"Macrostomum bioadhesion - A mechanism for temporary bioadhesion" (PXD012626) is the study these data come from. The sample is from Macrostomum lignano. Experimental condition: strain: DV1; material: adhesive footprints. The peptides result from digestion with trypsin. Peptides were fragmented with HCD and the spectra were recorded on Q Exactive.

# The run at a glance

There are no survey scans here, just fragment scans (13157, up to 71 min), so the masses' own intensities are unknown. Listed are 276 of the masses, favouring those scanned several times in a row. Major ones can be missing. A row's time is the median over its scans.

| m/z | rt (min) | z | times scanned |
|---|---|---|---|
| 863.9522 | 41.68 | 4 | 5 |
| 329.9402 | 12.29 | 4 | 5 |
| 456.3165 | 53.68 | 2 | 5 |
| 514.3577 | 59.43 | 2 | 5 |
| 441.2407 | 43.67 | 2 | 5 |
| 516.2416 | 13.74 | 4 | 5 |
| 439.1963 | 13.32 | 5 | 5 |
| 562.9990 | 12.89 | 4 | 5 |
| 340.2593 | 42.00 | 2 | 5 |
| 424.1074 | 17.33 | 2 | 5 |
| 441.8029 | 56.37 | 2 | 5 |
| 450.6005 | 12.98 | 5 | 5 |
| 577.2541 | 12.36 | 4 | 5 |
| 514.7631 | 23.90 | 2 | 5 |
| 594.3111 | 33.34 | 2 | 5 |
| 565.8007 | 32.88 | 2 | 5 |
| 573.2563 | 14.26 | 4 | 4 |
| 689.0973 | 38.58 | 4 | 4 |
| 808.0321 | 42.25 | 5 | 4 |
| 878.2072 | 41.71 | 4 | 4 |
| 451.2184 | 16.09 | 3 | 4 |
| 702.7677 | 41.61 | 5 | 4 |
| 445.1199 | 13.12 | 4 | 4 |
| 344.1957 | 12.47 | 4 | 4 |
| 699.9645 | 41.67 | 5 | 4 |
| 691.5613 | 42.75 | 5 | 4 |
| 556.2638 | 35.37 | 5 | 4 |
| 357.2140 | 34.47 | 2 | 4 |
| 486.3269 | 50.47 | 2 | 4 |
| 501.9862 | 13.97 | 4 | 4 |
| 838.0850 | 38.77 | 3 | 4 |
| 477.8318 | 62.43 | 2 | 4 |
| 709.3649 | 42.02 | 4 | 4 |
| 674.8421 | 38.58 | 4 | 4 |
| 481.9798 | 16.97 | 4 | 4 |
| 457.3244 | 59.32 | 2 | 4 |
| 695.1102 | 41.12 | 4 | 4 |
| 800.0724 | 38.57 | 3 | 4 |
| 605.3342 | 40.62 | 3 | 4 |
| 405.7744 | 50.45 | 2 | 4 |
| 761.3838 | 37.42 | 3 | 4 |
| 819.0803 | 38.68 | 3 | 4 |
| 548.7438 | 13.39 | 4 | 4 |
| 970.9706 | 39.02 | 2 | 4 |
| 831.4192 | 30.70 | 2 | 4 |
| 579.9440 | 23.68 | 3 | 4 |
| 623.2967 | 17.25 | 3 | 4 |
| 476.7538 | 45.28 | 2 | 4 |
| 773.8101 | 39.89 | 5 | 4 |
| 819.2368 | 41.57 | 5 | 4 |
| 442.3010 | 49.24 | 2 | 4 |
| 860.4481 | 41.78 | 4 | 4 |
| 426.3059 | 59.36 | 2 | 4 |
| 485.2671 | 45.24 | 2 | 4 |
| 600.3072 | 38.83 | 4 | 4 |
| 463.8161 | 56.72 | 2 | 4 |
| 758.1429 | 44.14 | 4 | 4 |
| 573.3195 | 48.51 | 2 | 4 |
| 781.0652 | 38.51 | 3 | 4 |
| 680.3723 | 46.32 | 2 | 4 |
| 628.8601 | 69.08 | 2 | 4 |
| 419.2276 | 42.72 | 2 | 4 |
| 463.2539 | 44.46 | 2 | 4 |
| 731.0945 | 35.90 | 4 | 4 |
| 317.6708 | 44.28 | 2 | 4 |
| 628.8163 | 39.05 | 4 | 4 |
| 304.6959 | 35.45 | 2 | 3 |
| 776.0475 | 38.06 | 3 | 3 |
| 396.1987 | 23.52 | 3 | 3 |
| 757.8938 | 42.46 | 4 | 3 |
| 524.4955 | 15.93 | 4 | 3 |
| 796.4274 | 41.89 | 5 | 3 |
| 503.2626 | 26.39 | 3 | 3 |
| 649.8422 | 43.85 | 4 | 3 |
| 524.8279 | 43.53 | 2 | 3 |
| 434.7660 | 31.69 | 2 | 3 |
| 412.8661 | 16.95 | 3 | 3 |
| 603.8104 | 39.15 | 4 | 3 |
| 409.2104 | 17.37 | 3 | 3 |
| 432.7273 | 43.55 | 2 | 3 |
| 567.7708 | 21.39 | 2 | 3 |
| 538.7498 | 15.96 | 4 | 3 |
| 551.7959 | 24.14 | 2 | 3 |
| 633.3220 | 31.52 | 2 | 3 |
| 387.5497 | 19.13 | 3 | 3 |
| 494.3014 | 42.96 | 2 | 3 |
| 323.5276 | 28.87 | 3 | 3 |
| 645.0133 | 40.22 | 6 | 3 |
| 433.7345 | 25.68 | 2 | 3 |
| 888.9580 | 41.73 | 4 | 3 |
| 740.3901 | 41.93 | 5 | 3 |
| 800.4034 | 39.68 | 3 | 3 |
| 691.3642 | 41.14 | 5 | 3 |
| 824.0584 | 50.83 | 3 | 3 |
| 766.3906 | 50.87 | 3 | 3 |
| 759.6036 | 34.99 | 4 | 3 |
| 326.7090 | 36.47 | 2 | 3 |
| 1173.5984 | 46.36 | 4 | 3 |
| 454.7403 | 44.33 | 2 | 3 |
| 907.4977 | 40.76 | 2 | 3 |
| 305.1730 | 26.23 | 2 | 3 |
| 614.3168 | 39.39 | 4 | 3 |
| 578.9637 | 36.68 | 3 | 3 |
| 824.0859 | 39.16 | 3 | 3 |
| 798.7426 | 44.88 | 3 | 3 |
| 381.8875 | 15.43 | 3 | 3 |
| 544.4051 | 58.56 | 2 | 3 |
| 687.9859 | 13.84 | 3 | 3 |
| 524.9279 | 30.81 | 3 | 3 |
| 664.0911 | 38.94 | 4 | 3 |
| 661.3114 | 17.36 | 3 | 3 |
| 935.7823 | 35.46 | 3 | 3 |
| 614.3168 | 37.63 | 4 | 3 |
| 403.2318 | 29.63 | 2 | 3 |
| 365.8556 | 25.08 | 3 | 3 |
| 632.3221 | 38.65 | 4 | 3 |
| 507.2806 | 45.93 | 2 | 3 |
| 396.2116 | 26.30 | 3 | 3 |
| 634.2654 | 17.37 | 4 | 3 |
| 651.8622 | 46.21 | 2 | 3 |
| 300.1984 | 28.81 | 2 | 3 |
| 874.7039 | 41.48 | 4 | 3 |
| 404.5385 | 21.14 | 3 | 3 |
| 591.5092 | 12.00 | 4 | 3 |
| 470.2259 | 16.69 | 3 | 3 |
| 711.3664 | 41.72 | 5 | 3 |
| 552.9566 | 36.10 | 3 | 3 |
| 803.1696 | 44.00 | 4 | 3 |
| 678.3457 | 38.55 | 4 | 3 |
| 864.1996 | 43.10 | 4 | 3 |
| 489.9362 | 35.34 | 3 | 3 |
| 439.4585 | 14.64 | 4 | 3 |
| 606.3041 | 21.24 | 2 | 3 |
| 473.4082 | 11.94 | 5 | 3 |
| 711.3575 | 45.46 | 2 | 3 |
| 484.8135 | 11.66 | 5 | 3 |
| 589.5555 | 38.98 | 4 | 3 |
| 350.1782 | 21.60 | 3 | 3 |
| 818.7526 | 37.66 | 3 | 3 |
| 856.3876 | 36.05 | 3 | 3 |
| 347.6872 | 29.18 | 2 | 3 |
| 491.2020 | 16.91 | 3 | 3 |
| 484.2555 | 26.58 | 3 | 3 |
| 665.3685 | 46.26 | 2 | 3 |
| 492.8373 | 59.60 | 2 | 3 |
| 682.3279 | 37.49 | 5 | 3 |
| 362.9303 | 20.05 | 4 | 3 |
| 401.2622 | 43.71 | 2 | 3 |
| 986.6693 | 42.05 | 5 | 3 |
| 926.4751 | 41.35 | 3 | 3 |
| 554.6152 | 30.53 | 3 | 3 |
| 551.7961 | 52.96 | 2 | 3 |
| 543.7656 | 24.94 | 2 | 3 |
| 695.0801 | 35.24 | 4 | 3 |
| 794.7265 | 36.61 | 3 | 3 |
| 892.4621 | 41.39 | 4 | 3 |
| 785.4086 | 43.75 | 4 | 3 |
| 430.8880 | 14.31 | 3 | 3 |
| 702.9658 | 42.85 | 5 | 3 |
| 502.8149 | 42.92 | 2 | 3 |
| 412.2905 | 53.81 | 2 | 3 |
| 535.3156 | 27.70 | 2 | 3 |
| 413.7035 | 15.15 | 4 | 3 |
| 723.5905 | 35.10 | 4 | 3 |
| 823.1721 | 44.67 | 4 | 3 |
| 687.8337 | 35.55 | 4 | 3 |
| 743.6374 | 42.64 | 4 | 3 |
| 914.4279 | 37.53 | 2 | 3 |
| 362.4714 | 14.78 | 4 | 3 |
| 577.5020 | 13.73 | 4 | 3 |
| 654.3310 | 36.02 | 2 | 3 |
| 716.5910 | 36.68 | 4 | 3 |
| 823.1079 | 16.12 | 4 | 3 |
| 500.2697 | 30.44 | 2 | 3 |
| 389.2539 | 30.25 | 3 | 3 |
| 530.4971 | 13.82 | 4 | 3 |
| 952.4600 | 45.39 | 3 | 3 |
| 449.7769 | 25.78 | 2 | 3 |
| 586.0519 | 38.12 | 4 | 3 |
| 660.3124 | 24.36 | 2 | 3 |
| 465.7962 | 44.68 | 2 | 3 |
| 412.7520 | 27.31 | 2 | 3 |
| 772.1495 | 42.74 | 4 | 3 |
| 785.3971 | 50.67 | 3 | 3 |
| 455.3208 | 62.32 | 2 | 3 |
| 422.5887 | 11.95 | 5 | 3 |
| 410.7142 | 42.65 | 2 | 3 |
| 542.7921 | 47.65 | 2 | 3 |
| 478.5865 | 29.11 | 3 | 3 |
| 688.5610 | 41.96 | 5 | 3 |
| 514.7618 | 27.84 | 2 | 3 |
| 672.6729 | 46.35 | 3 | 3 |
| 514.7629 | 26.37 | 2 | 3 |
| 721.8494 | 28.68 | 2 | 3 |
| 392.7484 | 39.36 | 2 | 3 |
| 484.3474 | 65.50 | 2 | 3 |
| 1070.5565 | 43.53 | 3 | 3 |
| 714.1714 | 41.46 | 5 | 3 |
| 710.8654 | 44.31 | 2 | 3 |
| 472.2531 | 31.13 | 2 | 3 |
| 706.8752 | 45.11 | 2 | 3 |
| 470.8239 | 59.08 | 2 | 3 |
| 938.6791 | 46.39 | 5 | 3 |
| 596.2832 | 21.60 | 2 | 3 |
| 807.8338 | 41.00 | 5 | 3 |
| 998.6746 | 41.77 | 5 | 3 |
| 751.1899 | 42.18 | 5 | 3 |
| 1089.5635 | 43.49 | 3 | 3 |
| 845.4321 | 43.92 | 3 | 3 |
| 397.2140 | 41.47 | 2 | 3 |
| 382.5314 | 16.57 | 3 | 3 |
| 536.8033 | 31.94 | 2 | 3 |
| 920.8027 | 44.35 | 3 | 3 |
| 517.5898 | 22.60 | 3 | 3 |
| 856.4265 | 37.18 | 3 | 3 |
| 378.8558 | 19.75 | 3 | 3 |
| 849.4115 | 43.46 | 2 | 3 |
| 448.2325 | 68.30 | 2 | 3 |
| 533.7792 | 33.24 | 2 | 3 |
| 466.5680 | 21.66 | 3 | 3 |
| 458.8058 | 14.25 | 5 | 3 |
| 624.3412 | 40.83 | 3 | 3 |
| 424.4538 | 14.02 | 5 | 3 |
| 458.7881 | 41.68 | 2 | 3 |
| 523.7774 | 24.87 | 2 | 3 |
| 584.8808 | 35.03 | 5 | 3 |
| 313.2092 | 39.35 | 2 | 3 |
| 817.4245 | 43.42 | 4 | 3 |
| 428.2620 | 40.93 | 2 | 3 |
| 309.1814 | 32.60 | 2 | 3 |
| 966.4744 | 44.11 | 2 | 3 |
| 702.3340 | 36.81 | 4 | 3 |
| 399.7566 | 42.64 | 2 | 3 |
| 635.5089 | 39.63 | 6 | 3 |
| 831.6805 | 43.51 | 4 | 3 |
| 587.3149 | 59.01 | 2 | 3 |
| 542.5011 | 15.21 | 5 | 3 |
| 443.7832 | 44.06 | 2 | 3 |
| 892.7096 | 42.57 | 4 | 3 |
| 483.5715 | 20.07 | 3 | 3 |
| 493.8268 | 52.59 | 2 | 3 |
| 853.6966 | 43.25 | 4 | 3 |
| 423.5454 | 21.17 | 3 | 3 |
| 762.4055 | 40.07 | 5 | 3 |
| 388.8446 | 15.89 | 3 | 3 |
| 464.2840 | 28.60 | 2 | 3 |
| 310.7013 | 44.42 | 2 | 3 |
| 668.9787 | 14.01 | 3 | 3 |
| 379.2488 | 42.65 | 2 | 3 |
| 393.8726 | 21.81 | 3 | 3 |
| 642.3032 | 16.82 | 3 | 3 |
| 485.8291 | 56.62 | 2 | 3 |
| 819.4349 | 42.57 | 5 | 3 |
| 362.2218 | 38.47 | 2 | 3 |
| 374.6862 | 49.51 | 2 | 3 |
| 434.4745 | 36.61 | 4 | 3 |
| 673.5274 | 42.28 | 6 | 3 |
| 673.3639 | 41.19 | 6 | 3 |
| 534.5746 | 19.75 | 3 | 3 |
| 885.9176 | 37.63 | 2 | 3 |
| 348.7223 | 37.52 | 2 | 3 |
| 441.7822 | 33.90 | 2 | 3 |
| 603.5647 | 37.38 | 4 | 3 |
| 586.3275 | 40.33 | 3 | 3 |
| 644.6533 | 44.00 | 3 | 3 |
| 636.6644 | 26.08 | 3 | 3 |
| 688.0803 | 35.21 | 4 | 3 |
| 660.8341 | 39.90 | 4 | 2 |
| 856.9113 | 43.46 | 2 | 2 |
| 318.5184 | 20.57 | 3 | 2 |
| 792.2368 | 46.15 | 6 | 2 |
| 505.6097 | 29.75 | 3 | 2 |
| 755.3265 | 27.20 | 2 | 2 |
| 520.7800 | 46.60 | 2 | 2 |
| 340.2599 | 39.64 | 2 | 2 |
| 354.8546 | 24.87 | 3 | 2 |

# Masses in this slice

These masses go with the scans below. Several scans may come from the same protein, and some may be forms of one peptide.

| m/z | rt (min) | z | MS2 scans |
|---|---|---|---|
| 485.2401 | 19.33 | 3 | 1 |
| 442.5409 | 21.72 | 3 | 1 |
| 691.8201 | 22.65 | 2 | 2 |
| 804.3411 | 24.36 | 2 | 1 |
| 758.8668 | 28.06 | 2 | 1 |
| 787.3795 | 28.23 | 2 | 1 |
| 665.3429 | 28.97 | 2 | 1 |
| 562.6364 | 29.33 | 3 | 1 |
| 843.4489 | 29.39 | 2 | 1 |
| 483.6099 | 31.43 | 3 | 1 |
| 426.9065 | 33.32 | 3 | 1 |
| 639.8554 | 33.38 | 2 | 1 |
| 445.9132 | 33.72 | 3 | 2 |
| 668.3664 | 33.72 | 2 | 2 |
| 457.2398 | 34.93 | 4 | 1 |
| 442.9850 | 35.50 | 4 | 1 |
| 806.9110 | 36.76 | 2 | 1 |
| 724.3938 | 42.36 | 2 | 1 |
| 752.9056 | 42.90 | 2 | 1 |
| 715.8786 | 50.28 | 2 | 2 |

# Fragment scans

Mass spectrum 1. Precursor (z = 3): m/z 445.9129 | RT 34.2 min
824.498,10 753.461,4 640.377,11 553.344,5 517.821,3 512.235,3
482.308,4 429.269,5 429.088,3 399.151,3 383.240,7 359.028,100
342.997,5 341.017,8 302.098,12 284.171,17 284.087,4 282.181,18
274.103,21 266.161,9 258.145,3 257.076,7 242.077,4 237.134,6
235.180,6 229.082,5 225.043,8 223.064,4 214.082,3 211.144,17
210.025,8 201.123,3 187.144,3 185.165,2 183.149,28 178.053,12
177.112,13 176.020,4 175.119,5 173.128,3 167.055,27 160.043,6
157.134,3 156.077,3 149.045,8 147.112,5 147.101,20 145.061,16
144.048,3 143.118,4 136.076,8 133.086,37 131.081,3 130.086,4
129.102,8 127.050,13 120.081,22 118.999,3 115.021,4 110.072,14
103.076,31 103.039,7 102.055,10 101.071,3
Rank 1: (cam)-DEPLALSAVVHK
Confidence in the match: uncertain
Other candidates: DE(cam)PLALSAVVHK [outside chance]; D(cam)EPLALSAVVHK [outside chance]
Labelled peaks, taking the likeliest candidate:
| m/z | ion |
|---|---|
| 274.103 | a2 |
| 282.181 | int(PLA) |
| 284.171 | y2 |
| 145.061 | a1 |
| 110.072 | imm. H |
| 302.098 | b2 |
| 640.377 | y6 |
| 824.498 | y8 |
| 102.055 | imm. E |
| 266.161 | y2-H2O |
| 129.102 | y1-H2O |
| 383.240 | y3 |
| 553.344 | y5 |
| 147.112 | y1 |
| 753.461 | y7 |
| 130.086 | y1-NH3 |
| 284.087 | b2-H2O |
| 482.308 | y4 |
| 258.145 | int(SAV) |
| 512.235 | b4 |
| 517.821 | y10++ |
| 399.151 | b3 |

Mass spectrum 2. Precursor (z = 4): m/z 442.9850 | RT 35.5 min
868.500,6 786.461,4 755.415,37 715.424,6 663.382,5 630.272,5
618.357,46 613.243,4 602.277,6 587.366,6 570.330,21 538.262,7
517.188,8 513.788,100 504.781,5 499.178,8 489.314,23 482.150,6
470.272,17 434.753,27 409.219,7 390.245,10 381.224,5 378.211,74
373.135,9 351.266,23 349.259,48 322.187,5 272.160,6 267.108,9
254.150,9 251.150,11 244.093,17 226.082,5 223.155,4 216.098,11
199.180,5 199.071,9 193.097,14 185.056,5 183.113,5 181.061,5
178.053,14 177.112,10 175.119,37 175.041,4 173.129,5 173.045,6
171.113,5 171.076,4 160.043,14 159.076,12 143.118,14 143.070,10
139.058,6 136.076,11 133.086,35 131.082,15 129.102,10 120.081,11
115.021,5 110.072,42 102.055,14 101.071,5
Rank 1: NEESGLISALHEVSKR
Confidence in the match: secure
Labelled peaks:
| m/z | ion |
|---|---|
| 513.788 | y9++ |
| 378.211 | y6++ |
| 618.357 | y5 |
| 110.072 | imm. H |
| 175.119 | y1 |
| 755.415 | y6 |
| 434.753 | y7++ |
| 489.314 | y4 |
| 570.330 | y10++ |
| 244.093 | b2 |
| 470.272 | y8++ |
| 131.082 | int(SA-CO) |
| 143.118 | int(GL-CO) |
| 102.055 | imm. E |
| 159.076 | int(SA) |
| 216.098 | a2 |
| 251.150 | int(LH) |
| 390.245 | y3 |
| 373.135 | b3 |
| 267.108 | int(HE) |
| 254.150 | int(ISA-H2O) |
| 499.178 | b5-H2O |
| 517.188 | b5 |
| 409.219 | int(SALH) |
| 868.500 | y7 |
| 602.277 | a6 |
| 272.160 | int(ISA) |
| 630.272 | b6 |
| 171.113 | int(GL) |
| 226.082 | b2-H2O |
| 322.187 | int(ALH) |
| 504.781 | y9-H2O++ |
| 223.155 | int(LH-CO) |
| 613.243 | b6-NH3 |

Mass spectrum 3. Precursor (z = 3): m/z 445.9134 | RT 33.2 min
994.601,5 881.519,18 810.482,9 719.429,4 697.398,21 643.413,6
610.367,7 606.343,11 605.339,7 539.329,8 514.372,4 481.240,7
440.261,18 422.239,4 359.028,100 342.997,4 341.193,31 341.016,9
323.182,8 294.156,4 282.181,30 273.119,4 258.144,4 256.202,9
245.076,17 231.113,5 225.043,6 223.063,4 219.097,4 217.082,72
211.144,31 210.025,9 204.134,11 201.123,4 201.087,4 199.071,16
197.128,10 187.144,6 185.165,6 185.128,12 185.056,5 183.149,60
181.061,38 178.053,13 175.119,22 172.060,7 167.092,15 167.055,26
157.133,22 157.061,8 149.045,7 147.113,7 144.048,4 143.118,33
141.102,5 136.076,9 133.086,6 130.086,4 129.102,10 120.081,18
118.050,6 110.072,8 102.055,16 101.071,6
Rank 1: DEPLALSAVVH(cam)K
Confidence in the match: favoured
Labelled peaks:
| m/z | ion |
|---|---|
| 217.082 | a2 |
| 341.193 | y2 |
| 282.181 | int(PLA) |
| 697.398 | y6 |
| 881.519 | y8 |
| 440.261 | y3 |
| 245.076 | b2 |
| 102.055 | imm. E |
| 129.102 | y1-H2O |
| 810.482 | y7 |
| 323.182 | y2-H2O |
| 539.329 | y4 |
| 110.072 | imm. H |
| 610.367 | y5 |
| 147.113 | y1 |
| 994.601 | y9 |
| 130.086 | y1-NH3 |
| 258.144 | int(SAV) |

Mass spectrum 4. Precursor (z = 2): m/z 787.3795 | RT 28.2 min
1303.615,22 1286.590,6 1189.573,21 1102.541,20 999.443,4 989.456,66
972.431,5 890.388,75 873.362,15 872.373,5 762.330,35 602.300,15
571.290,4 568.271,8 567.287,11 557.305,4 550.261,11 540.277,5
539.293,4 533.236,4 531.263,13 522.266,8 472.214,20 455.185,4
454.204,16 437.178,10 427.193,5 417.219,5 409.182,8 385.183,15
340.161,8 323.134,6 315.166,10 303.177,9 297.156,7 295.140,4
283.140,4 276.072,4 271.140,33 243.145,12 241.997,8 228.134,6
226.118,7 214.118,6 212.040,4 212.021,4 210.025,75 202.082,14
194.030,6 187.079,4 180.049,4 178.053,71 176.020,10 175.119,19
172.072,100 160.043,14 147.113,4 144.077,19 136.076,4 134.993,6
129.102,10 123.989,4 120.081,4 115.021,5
Rank 1: (cam)-GGVNSLVQC(cam)ANNQR
Confidence in the match: favoured
Labelled peaks:
| m/z | ion |
|---|---|
| 172.072 | b2 |
| 890.388 | y7 |
| 989.456 | y8 |
| 762.330 | y6 |
| 271.140 | b3 |
| 1303.615 | y11 |
| 1189.573 | y10 |
| 472.214 | b5 |
| 1102.541 | y9 |
| 144.077 | a2 |
| 175.119 | y1 |
| 454.204 | b5-H2O |
| 385.183 | b4 |
| 873.362 | y7-NH3 |
| 602.300 | y5 |
| 202.082 | int(NS) |
| 531.263 | y4 |
| 243.145 | a3 |
| 567.287 | b6-H2O |
| 315.166 | int(NSL) |
| 303.177 | y2 |
| 568.271 | b6-NH3 |
| 297.156 | int(NSL-H2O) |
| 1286.590 | y11-NH3 |
| 228.134 | int(VQ) |
| 214.118 | int(VN) |
| 417.219 | y3 |
| 972.431 | y8-NH3 |
| 455.185 | b5-NH3 |

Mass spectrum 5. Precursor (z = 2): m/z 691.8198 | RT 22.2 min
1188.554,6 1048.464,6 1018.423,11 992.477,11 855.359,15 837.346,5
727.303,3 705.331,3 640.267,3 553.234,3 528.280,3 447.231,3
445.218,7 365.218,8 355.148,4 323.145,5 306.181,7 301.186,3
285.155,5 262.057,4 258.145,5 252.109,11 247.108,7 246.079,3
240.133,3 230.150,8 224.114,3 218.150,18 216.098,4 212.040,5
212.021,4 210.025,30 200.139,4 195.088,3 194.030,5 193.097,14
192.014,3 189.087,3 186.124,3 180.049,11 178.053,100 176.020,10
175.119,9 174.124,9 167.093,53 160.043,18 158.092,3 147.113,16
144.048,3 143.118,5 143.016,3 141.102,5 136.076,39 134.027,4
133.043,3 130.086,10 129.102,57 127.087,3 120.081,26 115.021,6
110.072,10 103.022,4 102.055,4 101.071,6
Rank 1: (cam)-HGAETSSQYFAK
Confidence in the match: uncertain
Other candidates: H(cam)GAETSSQYFAK [outside chance]
Labelled peaks, taking the likeliest candidate:
| m/z | ion |
|---|---|
| 129.102 | y1-H2O |
| 167.093 | a1 |
| 136.076 | imm. Y |
| 120.081 | imm. F |
| 218.150 | y2 |
| 147.113 | y1 |
| 855.359 | b8 |
| 252.109 | b2 |
| 1018.423 | b9 |
| 110.072 | imm. H |
| 130.086 | y1-NH3 |
| 365.218 | y3 |
| 101.071 | imm. Q |
| 1188.554 | y11 |
| 323.145 | b3 |
| 837.346 | b8-H2O |
| 200.139 | y2-H2O |
| 355.148 | b7-H2O++ |
| 102.055 | imm. E |
| 640.267 | b6 |
| 528.280 | y4 |
| 553.234 | b5 |
| 195.088 | b1 |
| 224.114 | a2 |
| 727.303 | b7 |

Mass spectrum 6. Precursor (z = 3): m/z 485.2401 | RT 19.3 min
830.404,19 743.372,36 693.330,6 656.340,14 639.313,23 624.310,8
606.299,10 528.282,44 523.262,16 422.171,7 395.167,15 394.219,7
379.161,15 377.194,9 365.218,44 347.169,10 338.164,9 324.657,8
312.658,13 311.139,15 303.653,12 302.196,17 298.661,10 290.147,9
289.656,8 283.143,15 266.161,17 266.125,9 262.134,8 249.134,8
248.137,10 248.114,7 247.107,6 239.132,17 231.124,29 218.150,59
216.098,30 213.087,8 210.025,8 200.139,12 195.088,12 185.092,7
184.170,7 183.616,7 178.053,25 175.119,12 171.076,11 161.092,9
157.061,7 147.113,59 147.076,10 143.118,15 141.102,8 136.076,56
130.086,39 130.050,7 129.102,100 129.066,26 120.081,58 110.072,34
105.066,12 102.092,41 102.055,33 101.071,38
Rank 1: KHGAETSSQYFAK
Confidence in the match: secure
Labelled peaks:
| m/z | ion |
|---|---|
| 129.102 | y1-H2O |
| 218.150 | y2 |
| 147.113 | y1 |
| 120.081 | imm. F |
| 136.076 | imm. Y |
| 528.282 | y4 |
| 365.218 | y3 |
| 130.086 | y1-NH3 |
| 101.071 | imm. Q |
| 743.372 | y6 |
| 110.072 | imm. H |
| 102.055 | imm. E |
| 216.098 | int(SQ) |
| 129.066 | int(GA) |
| 639.313 | y5-NH3 |
| 830.404 | y7 |
| 266.161 | b2 |
| 523.262 | b5 |
| 395.167 | int(HGAE) |
| 283.143 | int(YF-CO) |
| 379.161 | int(SQY) |
| 311.139 | int(YF) |
| 656.340 | y5 |
| 312.658 | b6++ |
| 195.088 | int(HG) |
| 303.653 | b6-H2O++ |
| 200.139 | y2-H2O |
| 347.169 | b7-H2O++ |
| 606.299 | b6-H2O |
| 377.194 | b4-NH3 |
| 266.125 | int(HGA) |
| 624.310 | b6 |
| 262.134 | b5++ |
| 249.134 | b2-NH3 |
| 394.219 | b4 |
| 693.330 | b7-H2O |

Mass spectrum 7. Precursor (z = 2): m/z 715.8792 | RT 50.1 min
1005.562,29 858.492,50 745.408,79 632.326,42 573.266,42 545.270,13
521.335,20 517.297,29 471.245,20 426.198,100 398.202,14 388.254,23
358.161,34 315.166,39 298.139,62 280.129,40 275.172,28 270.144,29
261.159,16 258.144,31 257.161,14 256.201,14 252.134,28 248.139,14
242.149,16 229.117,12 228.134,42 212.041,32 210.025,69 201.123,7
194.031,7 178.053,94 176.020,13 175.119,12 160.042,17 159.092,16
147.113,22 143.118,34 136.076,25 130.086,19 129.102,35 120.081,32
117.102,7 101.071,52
Rank 1: (pyro)-QSVQFIIDELQK
Confidence in the match: secure
Labelled peaks:
| m/z | ion |
|---|---|
| 426.198 | b4 |
| 745.408 | y6 |
| 298.139 | b3 |
| 101.071 | imm. Q |
| 858.492 | y7 |
| 573.266 | b5 |
| 228.134 | int(VQ) |
| 632.326 | y5 |
| 280.129 | b3-H2O |
| 315.166 | int(SVQ) |
| 129.102 | y1-H2O |
| 358.161 | int(IDE) |
| 120.081 | imm. F |
| 258.144 | y2-NH3 |
| 1005.562 | y8 |
| 270.144 | a3 |
| 517.297 | y4 |
| 275.172 | y2 |
| 388.254 | y3 |
| 147.113 | y1 |
| 471.245 | int(IIDE) |
| 130.086 | y1-NH3 |
| 261.159 | int(FI) |
| 242.149 | int(LQ) |
| 398.202 | a4 |
| 257.161 | y2-H2O |
| 545.270 | a5 |
| 229.117 | int(ID) |
| 201.123 | int(ID-CO) |

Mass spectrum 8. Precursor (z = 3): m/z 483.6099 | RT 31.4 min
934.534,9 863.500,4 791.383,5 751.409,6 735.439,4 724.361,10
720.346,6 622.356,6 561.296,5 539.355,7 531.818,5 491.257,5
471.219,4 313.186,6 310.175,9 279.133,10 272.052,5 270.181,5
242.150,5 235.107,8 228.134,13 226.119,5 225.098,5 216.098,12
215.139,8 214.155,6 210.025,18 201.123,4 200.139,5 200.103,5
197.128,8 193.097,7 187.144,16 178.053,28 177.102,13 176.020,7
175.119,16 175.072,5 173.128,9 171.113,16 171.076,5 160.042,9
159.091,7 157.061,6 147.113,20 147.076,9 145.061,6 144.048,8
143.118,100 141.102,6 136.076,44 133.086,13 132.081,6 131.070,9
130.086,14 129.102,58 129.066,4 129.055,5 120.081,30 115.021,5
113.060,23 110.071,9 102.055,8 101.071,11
Rank 1: GITDKAQLAQLYK
Confidence in the match: secure
Labelled peaks:
| m/z | ion |
|---|---|
| 143.118 | a2 |
| 129.102 | y1-H2O |
| 136.076 | imm. Y |
| 147.113 | y1 |
| 171.113 | b2 |
| 130.086 | y1-NH3 |
| 101.071 | imm. Q |
| 310.175 | y2 |
| 934.534 | y8 |
| 147.076 | y2-NH3++ |
| 622.356 | y5 |
| 313.186 | int(AQL) |
| 531.818 | y9++ |
| 863.500 | y7 |
| 735.439 | y6 |

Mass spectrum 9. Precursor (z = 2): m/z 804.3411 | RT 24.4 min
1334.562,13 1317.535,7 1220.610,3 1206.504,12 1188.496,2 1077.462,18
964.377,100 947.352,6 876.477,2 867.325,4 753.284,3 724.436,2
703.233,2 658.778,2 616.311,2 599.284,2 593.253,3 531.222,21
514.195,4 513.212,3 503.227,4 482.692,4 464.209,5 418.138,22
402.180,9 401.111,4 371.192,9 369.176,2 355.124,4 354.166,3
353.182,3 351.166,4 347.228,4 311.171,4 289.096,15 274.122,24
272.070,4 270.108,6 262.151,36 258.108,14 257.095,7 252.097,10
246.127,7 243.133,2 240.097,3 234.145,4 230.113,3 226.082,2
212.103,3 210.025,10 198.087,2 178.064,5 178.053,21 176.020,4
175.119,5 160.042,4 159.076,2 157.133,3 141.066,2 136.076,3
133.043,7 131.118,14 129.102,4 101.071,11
Rank 1: IC(cam)QELPNC(cam)ESDSR
Confidence in the match: secure
Labelled peaks:
| m/z | ion |
|---|---|
| 964.377 | y8 |
| 262.151 | y2 |
| 274.122 | b2 |
| 418.138 | int(C(cam)QE) |
| 531.222 | b4 |
| 1077.462 | y9 |
| 289.096 | int(C(cam)Q) |
| 258.108 | int(QE) |
| 1334.562 | y11 |
| 1206.504 | y10 |
| 101.071 | imm. Q |
| 371.192 | int(QEL) |
| 402.180 | b3 |
| 133.043 | imm. C(cam) |
| 246.127 | a2 |
| 1317.535 | y11-NH3 |
| 947.352 | y8-NH3 |
| 175.119 | y1 |
| 464.209 | y4 |
| 514.195 | b4-NH3 |
| 482.692 | y8++ |
| 867.325 | y7 |
| 503.227 | a4 |
| 212.103 | int(PN) |
| 353.182 | int(QEL-H2O) |
| 753.284 | y6 |
| 513.212 | b4-H2O |
| 230.113 | int(QE-CO) |
| 240.097 | int(QE-H2O) |
| 593.253 | y5 |
| 703.233 | int(PNC(cam)ESD) |
| 658.778 | y11-H2O++ |
| 243.133 | int(EL) |
| 1188.496 | y10-H2O |

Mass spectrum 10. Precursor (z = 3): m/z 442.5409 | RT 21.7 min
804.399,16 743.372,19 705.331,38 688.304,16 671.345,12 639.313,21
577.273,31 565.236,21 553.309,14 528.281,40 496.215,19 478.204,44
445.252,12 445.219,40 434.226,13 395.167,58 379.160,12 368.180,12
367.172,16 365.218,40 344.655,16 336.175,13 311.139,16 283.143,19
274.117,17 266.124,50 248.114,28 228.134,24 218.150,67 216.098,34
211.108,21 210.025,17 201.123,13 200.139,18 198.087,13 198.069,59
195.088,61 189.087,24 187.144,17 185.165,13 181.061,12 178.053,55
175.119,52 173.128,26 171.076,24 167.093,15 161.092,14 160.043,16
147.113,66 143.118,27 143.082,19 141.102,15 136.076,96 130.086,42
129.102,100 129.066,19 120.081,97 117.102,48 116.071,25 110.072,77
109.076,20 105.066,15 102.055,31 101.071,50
Against scan 6, this peptide measures about 128.10 Da lighter. Shared peaks include scan 6's y1, y2, y3, y4 and y6. Shifted by that mass, divided by the ion's charge: scan 6's b4 to 266.124 (b3 here), b5 to 395.167 (b4 here), b5++ to 198.087 (b4++ here), b6 to 496.215 (b5 here).
Rank 1: HGAETSSQYFAK
Confidence in the match: secure
Labelled peaks:
| m/z | ion |
|---|---|
| 129.102 | y1-H2O |
| 120.081 | imm. F |
| 136.076 | imm. Y |
| 110.072 | imm. H |
| 218.150 | y2 |
| 147.113 | y1 |
| 195.088 | b2 |
| 395.167 | b4 |
| 101.071 | imm. Q |
| 266.124 | b3 |
| 478.204 | b5-H2O |
| 130.086 | y1-NH3 |
| 528.281 | y4 |
| 365.218 | y3 |
| 216.098 | int(SQ) |
| 102.055 | imm. E |
| 248.114 | b3-H2O |
| 189.087 | int(TS) |
| 171.076 | int(TS-H2O) |
| 565.236 | b6-H2O |
| 639.313 | y5-NH3 |
| 496.215 | b5 |
| 283.143 | int(YF-CO) |
| 743.372 | y6 |
| 129.066 | int(GA) |
| 200.139 | y2-H2O |
| 367.172 | a4 |
| 311.139 | int(YF) |
| 167.093 | a2 |
| 161.092 | int(TS-CO) |
| 201.123 | y2-NH3 |
| 198.087 | b4++ |
| 379.160 | int(SQY) |

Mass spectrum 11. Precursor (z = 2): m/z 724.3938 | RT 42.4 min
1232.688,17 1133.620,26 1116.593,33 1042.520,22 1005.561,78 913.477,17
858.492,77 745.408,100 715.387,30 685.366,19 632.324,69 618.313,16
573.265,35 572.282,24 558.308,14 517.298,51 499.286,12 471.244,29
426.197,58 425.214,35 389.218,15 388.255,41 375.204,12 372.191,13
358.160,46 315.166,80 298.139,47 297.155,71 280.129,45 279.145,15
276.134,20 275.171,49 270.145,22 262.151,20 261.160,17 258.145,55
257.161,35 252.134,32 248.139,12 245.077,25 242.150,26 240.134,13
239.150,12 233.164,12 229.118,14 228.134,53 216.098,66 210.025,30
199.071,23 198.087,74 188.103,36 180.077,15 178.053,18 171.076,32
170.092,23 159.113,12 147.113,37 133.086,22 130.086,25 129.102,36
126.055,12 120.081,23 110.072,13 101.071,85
Relative to scan 7, this peptide measures about 17.03 Da heavier. The peaks in common include scan 7's y1, y2, y3, y4, y5, y6, y7 and y8. Moved by the same mass: scan 7's b3 to 315.166.
Rank 1: QSVQFIIDELQK
Confidence in the match: secure
Labelled peaks:
| m/z | ion |
|---|---|
| 745.408 | y6 |
| 101.071 | a1 |
| 315.166 | b3 |
| 1005.561 | y8 |
| 858.492 | y7 |
| 198.087 | b2-H2O |
| 297.155 | b3-H2O |
| 632.324 | y5 |
| 216.098 | b2 |
| 426.197 | b4-NH3 |
| 258.145 | y2-NH3 |
| 228.134 | int(VQ) |
| 517.298 | y4 |
| 275.171 | y2 |
| 298.139 | b3-NH3 |
| 358.160 | int(IDE) |
| 388.255 | y3 |
| 147.113 | y1 |
| 129.102 | y1-H2O |
| 188.103 | a2 |
| 257.161 | y2-H2O |
| 573.265 | b5-NH3 |
| 425.214 | b4-H2O |
| 1116.593 | y9-NH3 |
| 715.387 | parent-H2O++ |
| 471.244 | int(IIDE) |
| 242.150 | int(LQ) |
| 1133.620 | y9 |
| 245.077 | int(DE) |
| 130.086 | y1-NH3 |
| 572.282 | b5-H2O |
| 120.081 | imm. F |
| 199.071 | b2-NH3 |
| 1042.520 | b9-H2O |
| 276.134 | int(QF) |
| 685.366 | b6-H2O |
| 1232.688 | y10 |
| 261.160 | int(FI) |
| 913.477 | b8-H2O |
| 389.218 | int(QFI) |
| 558.308 | y9-H2O++ |
| 229.118 | int(ID) |
| 375.204 | int(VQF) |
| 499.286 | y4-H2O |
| 233.164 | int(FI-CO) |
| 248.139 | int(QF-CO) |

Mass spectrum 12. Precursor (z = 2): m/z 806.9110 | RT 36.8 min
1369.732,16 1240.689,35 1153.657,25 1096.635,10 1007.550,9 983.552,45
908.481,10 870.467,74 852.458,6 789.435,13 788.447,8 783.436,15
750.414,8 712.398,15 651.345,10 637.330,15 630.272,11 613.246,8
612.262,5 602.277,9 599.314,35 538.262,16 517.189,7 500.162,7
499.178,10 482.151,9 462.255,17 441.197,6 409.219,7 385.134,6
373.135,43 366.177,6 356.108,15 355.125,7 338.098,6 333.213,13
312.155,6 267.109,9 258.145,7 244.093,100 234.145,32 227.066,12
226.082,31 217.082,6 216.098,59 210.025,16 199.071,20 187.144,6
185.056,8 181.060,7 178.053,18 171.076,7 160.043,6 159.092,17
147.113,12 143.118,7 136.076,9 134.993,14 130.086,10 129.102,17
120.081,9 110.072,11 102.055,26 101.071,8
Relative to scan 2, the neutral mass is about 156.10 Da lighter. Recurring here: scan 2's b2, b3, b5 and b6. Moved by the same mass: that scan's y3 to 234.145 (y2 here), y4 to 333.213 (y3 here), y5 to 462.255 (y4 here), y6 to 599.314 (y5 here), y7 to 712.398 (y6 here).
Rank 1: NEESGLISALHEVSK
Confidence in the match: secure
Labelled peaks:
| m/z | ion |
|---|---|
| 244.093 | b2 |
| 870.467 | y8 |
| 216.098 | a2 |
| 983.552 | y9 |
| 373.135 | b3 |
| 1240.689 | y12 |
| 599.314 | y5 |
| 234.145 | y2 |
| 226.082 | b2-H2O |
| 102.055 | imm. E |
| 1153.657 | y11 |
| 199.071 | int(ES-H2O) |
| 462.255 | y4 |
| 129.102 | y1-H2O |
| 1369.732 | y13 |
| 783.436 | y7 |
| 712.398 | y6 |
| 356.108 | b3-NH3 |
| 333.213 | y3 |
| 147.113 | y1 |
| 227.066 | b2-NH3 |
| 110.072 | imm. H |
| 630.272 | b6 |
| 1096.635 | y10 |
| 499.178 | b5-H2O |
| 130.086 | y1-NH3 |
| 267.109 | int(HE) |
| 602.277 | a6 |
| 613.246 | b6-NH3 |
| 500.162 | b5-NH3 |
| 355.125 | b3-H2O |
| 517.189 | b5 |
| 258.145 | int(SGL) |
| 409.219 | int(SALH) |
| 366.177 | int(HEV) |
| 217.082 | int(ES) |
| 852.458 | y8-H2O |
| 612.262 | b6-H2O |

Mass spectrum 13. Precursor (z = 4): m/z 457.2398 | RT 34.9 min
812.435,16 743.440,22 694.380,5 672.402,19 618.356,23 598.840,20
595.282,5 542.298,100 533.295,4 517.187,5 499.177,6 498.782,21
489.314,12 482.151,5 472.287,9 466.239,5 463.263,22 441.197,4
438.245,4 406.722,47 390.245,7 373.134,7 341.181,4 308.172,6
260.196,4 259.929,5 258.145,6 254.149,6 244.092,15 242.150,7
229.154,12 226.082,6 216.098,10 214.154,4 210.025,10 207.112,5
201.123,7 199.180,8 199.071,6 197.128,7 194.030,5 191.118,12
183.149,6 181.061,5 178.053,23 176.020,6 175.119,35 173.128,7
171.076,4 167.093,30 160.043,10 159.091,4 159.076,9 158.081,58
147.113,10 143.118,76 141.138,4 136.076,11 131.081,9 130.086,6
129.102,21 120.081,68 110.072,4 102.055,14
Against scan 2, this peptide measures about 57.02 Da heavier. Recurring here: that scan's b2, b3, b5, y1, y3, y4 and y5. Shifted by that mass, divided by the ion's charge: scan 2's y6 to 812.435, y6++ to 406.722, y7++ to 463.263, y8++ to 498.782, y9++ to 542.298.
Rank 1: NEESGLISALH(cam)EVSKR
Confidence in the match: probable
Labelled peaks:
| m/z | ion |
|---|---|
| 542.298 | y9++ |
| 406.722 | y6++ |
| 175.119 | y1 |
| 618.356 | y5 |
| 463.263 | y7++ |
| 498.782 | y8++ |
| 598.840 | y10++ |
| 812.435 | y6 |
| 244.092 | b2 |
| 102.055 | imm. E |
| 489.314 | y4 |
| 216.098 | a2 |
| 472.287 | y4-NH3 |
| 373.134 | b3 |
| 390.245 | y3 |
| 499.177 | b5-H2O |
| 258.145 | int(SGL) |
| 226.082 | b2-H2O |
| 466.239 | int(SALH(cam)) |
| 517.187 | b5 |
| 110.072 | imm. H |
| 533.295 | y9-H2O++ |

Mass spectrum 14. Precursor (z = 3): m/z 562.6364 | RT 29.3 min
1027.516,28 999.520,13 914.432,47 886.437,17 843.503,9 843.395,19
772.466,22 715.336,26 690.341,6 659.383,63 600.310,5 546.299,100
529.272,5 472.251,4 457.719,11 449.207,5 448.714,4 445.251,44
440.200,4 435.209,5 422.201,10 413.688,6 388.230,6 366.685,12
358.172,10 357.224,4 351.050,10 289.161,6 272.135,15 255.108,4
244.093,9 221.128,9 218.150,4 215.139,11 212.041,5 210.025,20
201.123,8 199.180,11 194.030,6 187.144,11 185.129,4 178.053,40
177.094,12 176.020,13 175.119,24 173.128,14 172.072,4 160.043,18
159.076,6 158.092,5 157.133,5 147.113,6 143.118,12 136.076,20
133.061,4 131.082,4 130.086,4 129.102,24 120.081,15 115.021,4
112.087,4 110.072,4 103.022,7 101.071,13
Rank 1: SLRDQDQALITGVNR
Confidence in the match: secure
Labelled peaks:
| m/z | ion |
|---|---|
| 546.299 | y5 |
| 659.383 | y6 |
| 914.432 | b8 |
| 445.251 | y4 |
| 1027.516 | b9 |
| 715.336 | b6 |
| 175.119 | y1 |
| 772.466 | y7 |
| 843.395 | b7 |
| 886.437 | a8 |
| 272.135 | y2-NH3 |
| 173.128 | a2 |
| 999.520 | a9 |
| 101.071 | imm. Q |
| 187.144 | int(IT-CO) |
| 457.719 | b8++ |
| 215.139 | int(IT) |
| 422.201 | b7++ |
| 358.172 | b6++ |
| 244.093 | int(DQ) |
| 843.503 | y8 |
| 201.123 | b2 |
| 289.161 | y2 |
| 159.076 | int(TG) |
| 413.688 | b7-NH3++ |
| 388.230 | y3 |
| 157.133 | int(AL-CO) |
| 600.310 | b5 |
| 529.272 | y5-NH3 |
| 449.207 | b8-NH3++ |
| 158.092 | y1-NH3 |
| 448.714 | b8-H2O++ |
| 185.129 | int(AL) |
| 357.224 | b3 |
| 472.251 | b4 |
| 131.082 | int(TG-CO) |
| 112.087 | imm. R-NH3 |

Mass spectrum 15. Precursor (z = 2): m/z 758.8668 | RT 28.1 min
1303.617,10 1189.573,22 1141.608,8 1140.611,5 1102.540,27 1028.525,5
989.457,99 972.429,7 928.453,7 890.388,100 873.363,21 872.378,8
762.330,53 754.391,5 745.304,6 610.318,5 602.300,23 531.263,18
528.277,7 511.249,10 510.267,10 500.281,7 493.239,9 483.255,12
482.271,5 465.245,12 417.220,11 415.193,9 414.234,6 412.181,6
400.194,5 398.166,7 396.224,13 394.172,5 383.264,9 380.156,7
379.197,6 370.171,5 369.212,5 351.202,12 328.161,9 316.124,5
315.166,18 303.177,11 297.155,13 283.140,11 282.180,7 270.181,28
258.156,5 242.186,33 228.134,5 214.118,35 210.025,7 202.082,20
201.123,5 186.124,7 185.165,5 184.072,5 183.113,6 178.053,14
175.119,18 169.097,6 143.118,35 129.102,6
Rank 1: GGVNSLVQC(cam)ANNQR
Confidence in the match: secure
Labelled peaks:
| m/z | ion |
|---|---|
| 890.388 | y7 |
| 989.457 | y8 |
| 762.330 | y6 |
| 214.118 | b3 |
| 1102.540 | y9 |
| 602.300 | y5 |
| 1189.573 | y10 |
| 873.363 | y7-NH3 |
| 202.082 | int(NS) |
| 315.166 | int(NSL) |
| 175.119 | y1 |
| 531.263 | y4 |
| 297.155 | int(NSL-H2O) |
| 303.177 | y2 |
| 417.220 | y3 |
| 510.267 | b6-H2O |
| 1303.617 | y11 |
| 511.249 | b6-NH3 |
| 328.161 | b4 |
| 415.193 | b5 |
| 972.429 | y8-NH3 |
| 186.124 | a3 |
| 528.277 | b6 |
| 500.281 | a6 |
| 398.166 | b5-NH3 |
| 414.234 | int(VNSL) |
| 183.113 | int(SL-H2O) |
| 745.304 | y6-NH3 |
| 228.134 | int(VQ) |
| 610.318 | b7-NH3 |
| 184.072 | int(NS-H2O) |
| 201.123 | int(SL) |
| 400.194 | y3-NH3 |

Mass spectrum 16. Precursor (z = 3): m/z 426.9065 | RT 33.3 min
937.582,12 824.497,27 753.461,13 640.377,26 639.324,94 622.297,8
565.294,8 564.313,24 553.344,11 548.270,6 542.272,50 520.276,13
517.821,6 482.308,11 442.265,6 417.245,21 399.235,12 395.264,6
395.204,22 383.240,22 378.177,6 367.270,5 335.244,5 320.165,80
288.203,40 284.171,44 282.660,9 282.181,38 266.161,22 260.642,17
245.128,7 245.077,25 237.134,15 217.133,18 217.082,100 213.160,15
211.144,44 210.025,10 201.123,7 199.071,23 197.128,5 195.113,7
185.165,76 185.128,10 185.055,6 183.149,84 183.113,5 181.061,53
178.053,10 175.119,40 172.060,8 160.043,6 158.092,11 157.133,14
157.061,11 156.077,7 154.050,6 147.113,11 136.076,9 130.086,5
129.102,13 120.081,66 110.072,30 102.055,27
Rank 1: DEPLALSAVVHK
Confidence in the match: secure
Labelled peaks:
| m/z | ion |
|---|---|
| 217.082 | a2 |
| 284.171 | y2 |
| 282.181 | int(PLA) |
| 110.072 | imm. H |
| 824.497 | y8 |
| 102.055 | imm. E |
| 640.377 | y6 |
| 245.077 | b2 |
| 266.161 | y2-H2O |
| 383.240 | y3 |
| 129.102 | y1-H2O |
| 753.461 | y7 |
| 937.582 | y9 |
| 553.344 | y5 |
| 147.113 | y1 |
| 482.308 | y4 |
| 395.264 | int(PLAL) |
| 517.821 | y10++ |
| 130.086 | y1-NH3 |

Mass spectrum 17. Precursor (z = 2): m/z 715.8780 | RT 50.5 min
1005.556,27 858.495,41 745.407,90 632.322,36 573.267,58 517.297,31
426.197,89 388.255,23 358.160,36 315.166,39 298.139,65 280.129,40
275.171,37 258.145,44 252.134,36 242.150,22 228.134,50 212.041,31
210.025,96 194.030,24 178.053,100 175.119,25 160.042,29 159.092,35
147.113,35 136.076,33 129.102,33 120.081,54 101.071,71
The same precursor as scan 7 and at about the same time. The peaks in common include that scan's y1, y2, y3, y4, y5, y6, y7 and y8.
Rank 1: (pyro)-QSVQFIIDELQK
Confidence in the match: secure
Labelled peaks:
| m/z | ion |
|---|---|
| 745.407 | y6 |
| 426.197 | b4 |
| 101.071 | imm. Q |
| 298.139 | b3 |
| 573.267 | b5 |
| 120.081 | imm. F |
| 228.134 | int(VQ) |
| 258.145 | y2-NH3 |
| 858.495 | y7 |
| 280.129 | b3-H2O |
| 315.166 | int(SVQ) |
| 275.171 | y2 |
| 358.160 | int(IDE) |
| 632.322 | y5 |
| 147.113 | y1 |
| 129.102 | y1-H2O |
| 517.297 | y4 |
| 1005.556 | y8 |
| 388.255 | y3 |
| 242.150 | int(LQ) |

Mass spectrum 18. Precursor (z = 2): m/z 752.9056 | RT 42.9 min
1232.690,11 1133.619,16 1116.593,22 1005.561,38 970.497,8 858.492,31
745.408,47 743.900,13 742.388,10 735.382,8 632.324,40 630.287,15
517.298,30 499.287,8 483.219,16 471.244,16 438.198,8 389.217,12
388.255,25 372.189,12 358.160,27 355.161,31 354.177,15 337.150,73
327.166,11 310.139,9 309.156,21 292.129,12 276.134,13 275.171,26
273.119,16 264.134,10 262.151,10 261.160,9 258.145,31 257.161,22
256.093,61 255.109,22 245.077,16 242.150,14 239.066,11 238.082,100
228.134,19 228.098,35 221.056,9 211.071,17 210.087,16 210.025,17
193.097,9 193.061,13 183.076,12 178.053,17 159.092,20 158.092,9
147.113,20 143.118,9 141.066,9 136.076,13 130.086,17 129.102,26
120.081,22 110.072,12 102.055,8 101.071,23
Rank 1: (cam)-QSVQFIIDELQK
Confidence in the match: outside chance
Labelled peaks:
| m/z | ion |
|---|---|
| 256.093 | b2-NH3 |
| 745.408 | y6 |
| 632.324 | y5 |
| 1005.561 | y8 |
| 258.145 | y2-NH3 |
| 355.161 | b3-NH3 |
| 858.492 | y7 |
| 517.298 | y4 |
| 358.160 | int(IDE) |
| 129.102 | y1-H2O |
| 275.171 | y2 |
| 388.255 | y3 |
| 101.071 | imm. Q |
| 120.081 | imm. F |
| 1116.593 | y9-NH3 |
| 255.109 | b2-H2O |
| 257.161 | y2-H2O |
| 147.113 | y1 |
| 228.134 | int(VQ) |
| 130.086 | y1-NH3 |
| 245.077 | int(DE) |
| 1133.619 | y9 |
| 471.244 | int(IIDE) |
| 273.119 | b2 |
| 483.219 | b4-NH3 |
| 630.287 | b5-NH3 |
| 354.177 | b3-H2O |
| 242.150 | int(LQ) |
| 743.900 | parent-H2O++ |
| 276.134 | int(QF) |
| 389.217 | int(QFI) |
| 372.189 | b3 |
| 1232.690 | y10 |
| 742.388 | b6-H2O |
| 158.092 | a1 |
| 261.160 | int(FI) |
| 970.497 | b8-H2O |
| 499.287 | y4-H2O |
| 102.055 | imm. E |

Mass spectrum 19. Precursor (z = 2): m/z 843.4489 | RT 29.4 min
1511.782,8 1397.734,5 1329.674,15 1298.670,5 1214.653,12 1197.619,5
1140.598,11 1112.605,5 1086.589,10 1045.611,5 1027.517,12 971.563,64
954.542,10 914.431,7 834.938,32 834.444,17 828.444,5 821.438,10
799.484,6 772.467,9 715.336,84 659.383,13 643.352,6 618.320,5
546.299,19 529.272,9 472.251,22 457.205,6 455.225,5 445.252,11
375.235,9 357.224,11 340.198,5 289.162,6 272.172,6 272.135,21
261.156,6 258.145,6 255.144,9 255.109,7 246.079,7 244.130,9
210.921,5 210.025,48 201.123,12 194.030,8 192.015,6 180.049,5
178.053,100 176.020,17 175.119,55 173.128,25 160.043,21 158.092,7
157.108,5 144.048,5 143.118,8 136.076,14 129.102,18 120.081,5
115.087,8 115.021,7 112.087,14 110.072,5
The same neutral mass as scan 14, at another charge and at about the same time. The peaks in common include scan 14's b8, b9, y1, y2, y4, y5, y6 and y7.
Rank 1: SLRDQDQALITGVNR
Confidence in the match: secure
Labelled peaks:
| m/z | ion |
|---|---|
| 715.336 | b6 |
| 971.563 | y9 |
| 175.119 | y1 |
| 834.938 | parent-NH3++ |
| 173.128 | a2 |
| 472.251 | b4 |
| 272.135 | y2-NH3 |
| 546.299 | y5 |
| 834.444 | parent-H2O++ |
| 1329.674 | y12 |
| 112.087 | imm. R-NH3 |
| 659.383 | y6 |
| 1214.653 | y11 |
| 201.123 | b2 |
| 1027.517 | b9 |
| 357.224 | b3 |
| 445.252 | y4 |
| 1140.598 | b10 |
| 1086.589 | y10 |
| 954.542 | y9-NH3 |
| 772.467 | y7 |
| 529.272 | y5-NH3 |
| 1511.782 | b14 |
| 914.431 | b8 |
| 158.092 | y1-NH3 |
| 258.145 | int(TGV) |
| 289.162 | y2 |
| 340.198 | b3-NH3 |
| 157.108 | y1-H2O |
| 1197.619 | y11-NH3 |
| 1298.670 | b12 |
| 1112.605 | a10 |
| 1397.734 | b13 |
| 455.225 | b4-NH3 |

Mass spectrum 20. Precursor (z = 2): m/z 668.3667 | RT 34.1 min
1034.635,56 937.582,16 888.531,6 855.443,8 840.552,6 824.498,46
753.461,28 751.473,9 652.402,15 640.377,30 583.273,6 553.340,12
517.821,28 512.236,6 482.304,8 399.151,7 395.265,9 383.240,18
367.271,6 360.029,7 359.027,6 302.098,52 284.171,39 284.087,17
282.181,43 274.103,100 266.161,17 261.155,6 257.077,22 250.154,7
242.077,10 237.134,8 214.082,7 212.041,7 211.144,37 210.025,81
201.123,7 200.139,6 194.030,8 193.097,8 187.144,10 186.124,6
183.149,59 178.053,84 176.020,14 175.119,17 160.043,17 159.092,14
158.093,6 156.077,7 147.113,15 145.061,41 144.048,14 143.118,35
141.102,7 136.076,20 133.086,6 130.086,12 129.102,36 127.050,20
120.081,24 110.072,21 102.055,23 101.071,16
Rank 1: (cam)-DEPLALSAVVHK
Confidence in the match: outside chance
Other candidates: DE(cam)PLALSAVVHK [outside chance]; D(cam)EPLALSAVVHK [outside chance]
Labelled peaks, taking the likeliest candidate:
| m/z | ion |
|---|---|
| 274.103 | a2 |
| 183.149 | int(PL-CO) |
| 1034.635 | y10 |
| 302.098 | b2 |
| 824.498 | y8 |
| 282.181 | int(PLA) |
| 145.061 | a1 |
| 284.171 | y2 |
| 211.144 | int(PL) |
| 129.102 | y1-H2O |
| 640.377 | y6 |
| 517.821 | y10++ |
| 753.461 | y7 |
| 102.055 | imm. E |
| 110.072 | imm. H |
| 383.240 | y3 |
| 284.087 | b2-H2O |
| 266.161 | y2-H2O |
| 937.582 | y9 |
| 147.113 | y1 |
| 130.086 | y1-NH3 |
| 553.340 | y5 |
| 395.265 | int(PLAL) |
| 237.134 | int(VH) |
| 482.304 | y4 |
| 399.151 | b3 |
| 201.123 | int(LS) |
| 583.273 | b5 |
| 512.236 | b4 |

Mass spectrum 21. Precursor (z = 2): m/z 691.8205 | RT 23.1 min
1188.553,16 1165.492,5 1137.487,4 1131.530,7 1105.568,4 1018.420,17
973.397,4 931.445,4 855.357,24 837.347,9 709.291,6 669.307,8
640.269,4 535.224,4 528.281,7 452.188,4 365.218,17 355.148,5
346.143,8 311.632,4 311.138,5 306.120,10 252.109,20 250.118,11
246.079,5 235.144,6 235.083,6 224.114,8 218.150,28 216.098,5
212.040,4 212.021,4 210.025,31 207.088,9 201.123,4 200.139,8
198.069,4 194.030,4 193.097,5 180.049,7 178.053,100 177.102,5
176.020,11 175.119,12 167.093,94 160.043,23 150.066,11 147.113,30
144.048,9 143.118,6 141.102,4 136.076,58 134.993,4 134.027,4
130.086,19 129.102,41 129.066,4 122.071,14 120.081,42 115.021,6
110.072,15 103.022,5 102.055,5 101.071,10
Compared with scan 10, this peptide measures about 57.03 Da heavier. The peaks in common include scan 10's y1, y2, y3 and y4. Moved by the same mass: that scan's b2 to 252.109, b4 to 452.188.
Rank 1: H(cam)GAETSSQYFAK
Confidence in the match: favoured
Other candidates: (cam)-HGAETSSQYFAK [outside chance]
Labelled peaks, taking the likeliest candidate:
| m/z | ion |
|---|---|
| 167.093 | a1 |
| 136.076 | imm. Y |
| 120.081 | imm. F |
| 129.102 | y1-H2O |
| 147.113 | y1 |
| 218.150 | y2 |
| 855.357 | b8 |
| 252.109 | b2 |
| 130.086 | y1-NH3 |
| 365.218 | y3 |
| 1018.420 | b9 |
| 1188.553 | y11 |
| 110.072 | imm. H |
| 101.071 | imm. Q |
| 837.347 | b8-H2O |
| 224.114 | a2 |
| 200.139 | y2-H2O |
| 528.281 | y4 |
| 1131.530 | y10 |
| 709.291 | b7-H2O |
| 1165.492 | b10 |
| 216.098 | int(SQ) |
| 311.138 | int(YF) |
| 355.148 | b7-H2O++ |
| 102.055 | imm. E |
| 129.066 | int(GA) |
| 452.188 | b4 |
| 535.224 | b5-H2O |
| 640.269 | b6 |
| 931.445 | y8 |
| 201.123 | y2-NH3 |
| 311.632 | b6-H2O++ |
| 1137.487 | a10 |

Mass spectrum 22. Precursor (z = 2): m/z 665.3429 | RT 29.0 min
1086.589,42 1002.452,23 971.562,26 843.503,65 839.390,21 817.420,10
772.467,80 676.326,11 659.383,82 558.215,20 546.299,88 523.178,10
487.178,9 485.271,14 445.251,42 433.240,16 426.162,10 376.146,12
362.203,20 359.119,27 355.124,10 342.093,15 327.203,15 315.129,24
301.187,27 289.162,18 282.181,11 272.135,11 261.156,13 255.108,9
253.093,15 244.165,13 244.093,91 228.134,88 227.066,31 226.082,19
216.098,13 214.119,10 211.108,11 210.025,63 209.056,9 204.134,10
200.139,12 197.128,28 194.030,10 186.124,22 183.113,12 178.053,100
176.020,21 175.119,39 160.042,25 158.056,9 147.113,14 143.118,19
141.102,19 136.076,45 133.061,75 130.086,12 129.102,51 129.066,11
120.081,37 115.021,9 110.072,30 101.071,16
Compared with scan 19, the neutral mass is about 356.21 Da lighter. Recurring here: that scan's y1, y2, y4, y5, y6, y7, y9 and y10. Moved by the same mass: scan 19's b6 to 359.119 (b3 here), b8 to 558.215 (b5 here).
Rank 1: DQDQALITGVNR
Confidence in the match: secure
Labelled peaks:
| m/z | ion |
|---|---|
| 244.093 | b2 |
| 546.299 | y5 |
| 659.383 | y6 |
| 772.467 | y7 |
| 843.503 | y8 |
| 445.251 | y4 |
| 1086.589 | y10 |
| 175.119 | y1 |
| 227.066 | b2-NH3 |
| 359.119 | b3 |
| 971.562 | y9 |
| 315.129 | int(DQA) |
| 186.124 | int(VN-CO) |
| 558.215 | b5 |
| 226.082 | b2-H2O |
| 289.162 | y2 |
| 101.071 | imm. Q |
| 342.093 | b3-NH3 |
| 216.098 | a2 |
| 272.135 | y2-NH3 |
| 214.119 | int(VN) |
| 487.178 | b4 |
Probably co-isolated: INVYYNEATGGK (2+), giving y1 147.113, y2 204.134, b2 228.134, y3 261.156, b3 327.203, y4 362.203, y5 433.240, y7 676.326, y8 839.390, y9 1002.452

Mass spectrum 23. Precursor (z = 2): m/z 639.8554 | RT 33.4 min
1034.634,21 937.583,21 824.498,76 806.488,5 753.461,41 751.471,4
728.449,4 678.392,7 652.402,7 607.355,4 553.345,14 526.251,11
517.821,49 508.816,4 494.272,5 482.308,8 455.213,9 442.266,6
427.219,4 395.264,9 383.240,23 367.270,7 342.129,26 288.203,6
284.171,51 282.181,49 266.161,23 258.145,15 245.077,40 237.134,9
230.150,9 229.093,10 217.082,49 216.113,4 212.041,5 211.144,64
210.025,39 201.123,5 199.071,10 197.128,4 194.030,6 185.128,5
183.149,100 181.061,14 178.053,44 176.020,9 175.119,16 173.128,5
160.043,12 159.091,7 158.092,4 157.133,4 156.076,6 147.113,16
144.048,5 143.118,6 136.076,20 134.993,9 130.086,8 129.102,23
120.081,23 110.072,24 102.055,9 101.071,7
Same neutral mass as scan 16, at another charge and at about the same time. Recurring here: that scan's y2, y3, y4, y5, y7, y8, y9 and y10++.
Rank 1: DEPLALSAVVHK
Confidence in the match: secure
Labelled peaks:
| m/z | ion |
|---|---|
| 183.149 | int(PL-CO) |
| 824.498 | y8 |
| 211.144 | int(PL) |
| 284.171 | y2 |
| 217.082 | a2 |
| 517.821 | y10++ |
| 282.181 | int(PLA) |
| 753.461 | y7 |
| 245.077 | b2 |
| 342.129 | b3 |
| 110.072 | imm. H |
| 129.102 | y1-H2O |
| 383.240 | y3 |
| 266.161 | y2-H2O |
| 937.583 | y9 |
| 1034.634 | y10 |
| 147.113 | y1 |
| 258.145 | int(SAV) |
| 553.345 | y5 |
| 526.251 | b5 |
| 455.213 | b4 |
| 395.264 | int(PLAL) |
| 102.055 | imm. E |
| 237.134 | int(VH) |
| 130.086 | y1-NH3 |
| 482.308 | y4 |
| 806.488 | y8-H2O |
| 201.123 | int(LS) |
| 185.128 | int(LA) |
| 173.128 | int(LS-CO) |
| 157.133 | int(LA-CO) |
| 508.816 | y10-H2O++ |
| 427.219 | a4 |

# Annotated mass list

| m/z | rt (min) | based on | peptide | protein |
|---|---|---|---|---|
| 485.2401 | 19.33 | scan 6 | KHGAETSSQYFAK | VWFD domain-containing protein (A0A1I8GGF5) |
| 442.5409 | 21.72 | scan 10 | HGAETSSQYFAK | VWFD domain-containing protein (A0A1I8GGF5) |
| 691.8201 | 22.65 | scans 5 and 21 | H(cam)GAETSSQYFAK (site uncertain) | VWFD domain-containing protein (A0A1I8GGF5) |
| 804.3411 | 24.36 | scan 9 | IC(cam)QELPNC(cam)ESDSR | VWFD domain-containing protein (A0A1I8GGF5) |
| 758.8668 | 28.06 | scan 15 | GGVNSLVQC(cam)ANNQR | VWFD domain-containing protein (A0A1I8GGF5) |
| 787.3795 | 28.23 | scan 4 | (cam)-GGVNSLVQC(cam)ANNQR (uncertain) | VWFD domain-containing protein (A0A1I8GGF5), if the peptide is right |
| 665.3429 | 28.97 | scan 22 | DQDQALITGVNR | VWFD domain-containing protein (A0A1I8GGF5) |
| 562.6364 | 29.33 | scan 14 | SLRDQDQALITGVNR | VWFD domain-containing protein (A0A1I8GGF5) |
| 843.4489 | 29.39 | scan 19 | SLRDQDQALITGVNR | VWFD domain-containing protein (A0A1I8GGF5) |
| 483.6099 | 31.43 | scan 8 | GITDKAQLAQLYK | VWFD domain-containing protein (A0A1I8GGF5) |
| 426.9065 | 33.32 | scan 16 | DEPLALSAVVHK | VWFD domain-containing protein (A0A1I8GGF5) |
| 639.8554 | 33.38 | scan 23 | DEPLALSAVVHK | VWFD domain-containing protein (A0A1I8GGF5) |
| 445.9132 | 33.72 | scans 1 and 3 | DEPLALSAVVH(cam)K (uncertain) | VWFD domain-containing protein (A0A1I8GGF5), if the peptide is right |
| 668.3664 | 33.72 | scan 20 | (cam)-DEPLALSAVVHK (only a guess) | VWFD domain-containing protein (A0A1I8GGF5), if the peptide is right |
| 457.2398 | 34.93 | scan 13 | NEESGLISALH(cam)EVSKR | VWFD domain-containing protein (A0A1I8GGF5) |
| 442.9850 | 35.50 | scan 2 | NEESGLISALHEVSKR | VWFD domain-containing protein (A0A1I8GGF5) |
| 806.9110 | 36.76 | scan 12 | NEESGLISALHEVSK | VWFD domain-containing protein (A0A1I8GGF5) |
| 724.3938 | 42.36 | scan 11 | QSVQFIIDELQK | VWFD domain-containing protein (A0A1I8GGF5) |
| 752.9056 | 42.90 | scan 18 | (cam)-QSVQFIIDELQK (only a guess) | VWFD domain-containing protein (A0A1I8GGF5), if the peptide is right |
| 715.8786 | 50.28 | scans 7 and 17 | (pyro)-QSVQFIIDELQK | VWFD domain-containing protein (A0A1I8GGF5) |

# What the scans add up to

- Scans 2, 5, 6, 7, 8, 9, 10, 11, 12, 13, 14, 15, 16, 17, 19, 21, 22 and 23: 11 peptides of VWFD domain-containing protein (A0A1I8GGF5). These scans cover residues 277-292, 327-339, 373-385, 414-425, 461-500 and 542-555 of its 3924 residues. Scans 1, 3, 4, 18 and 20 may belong here too.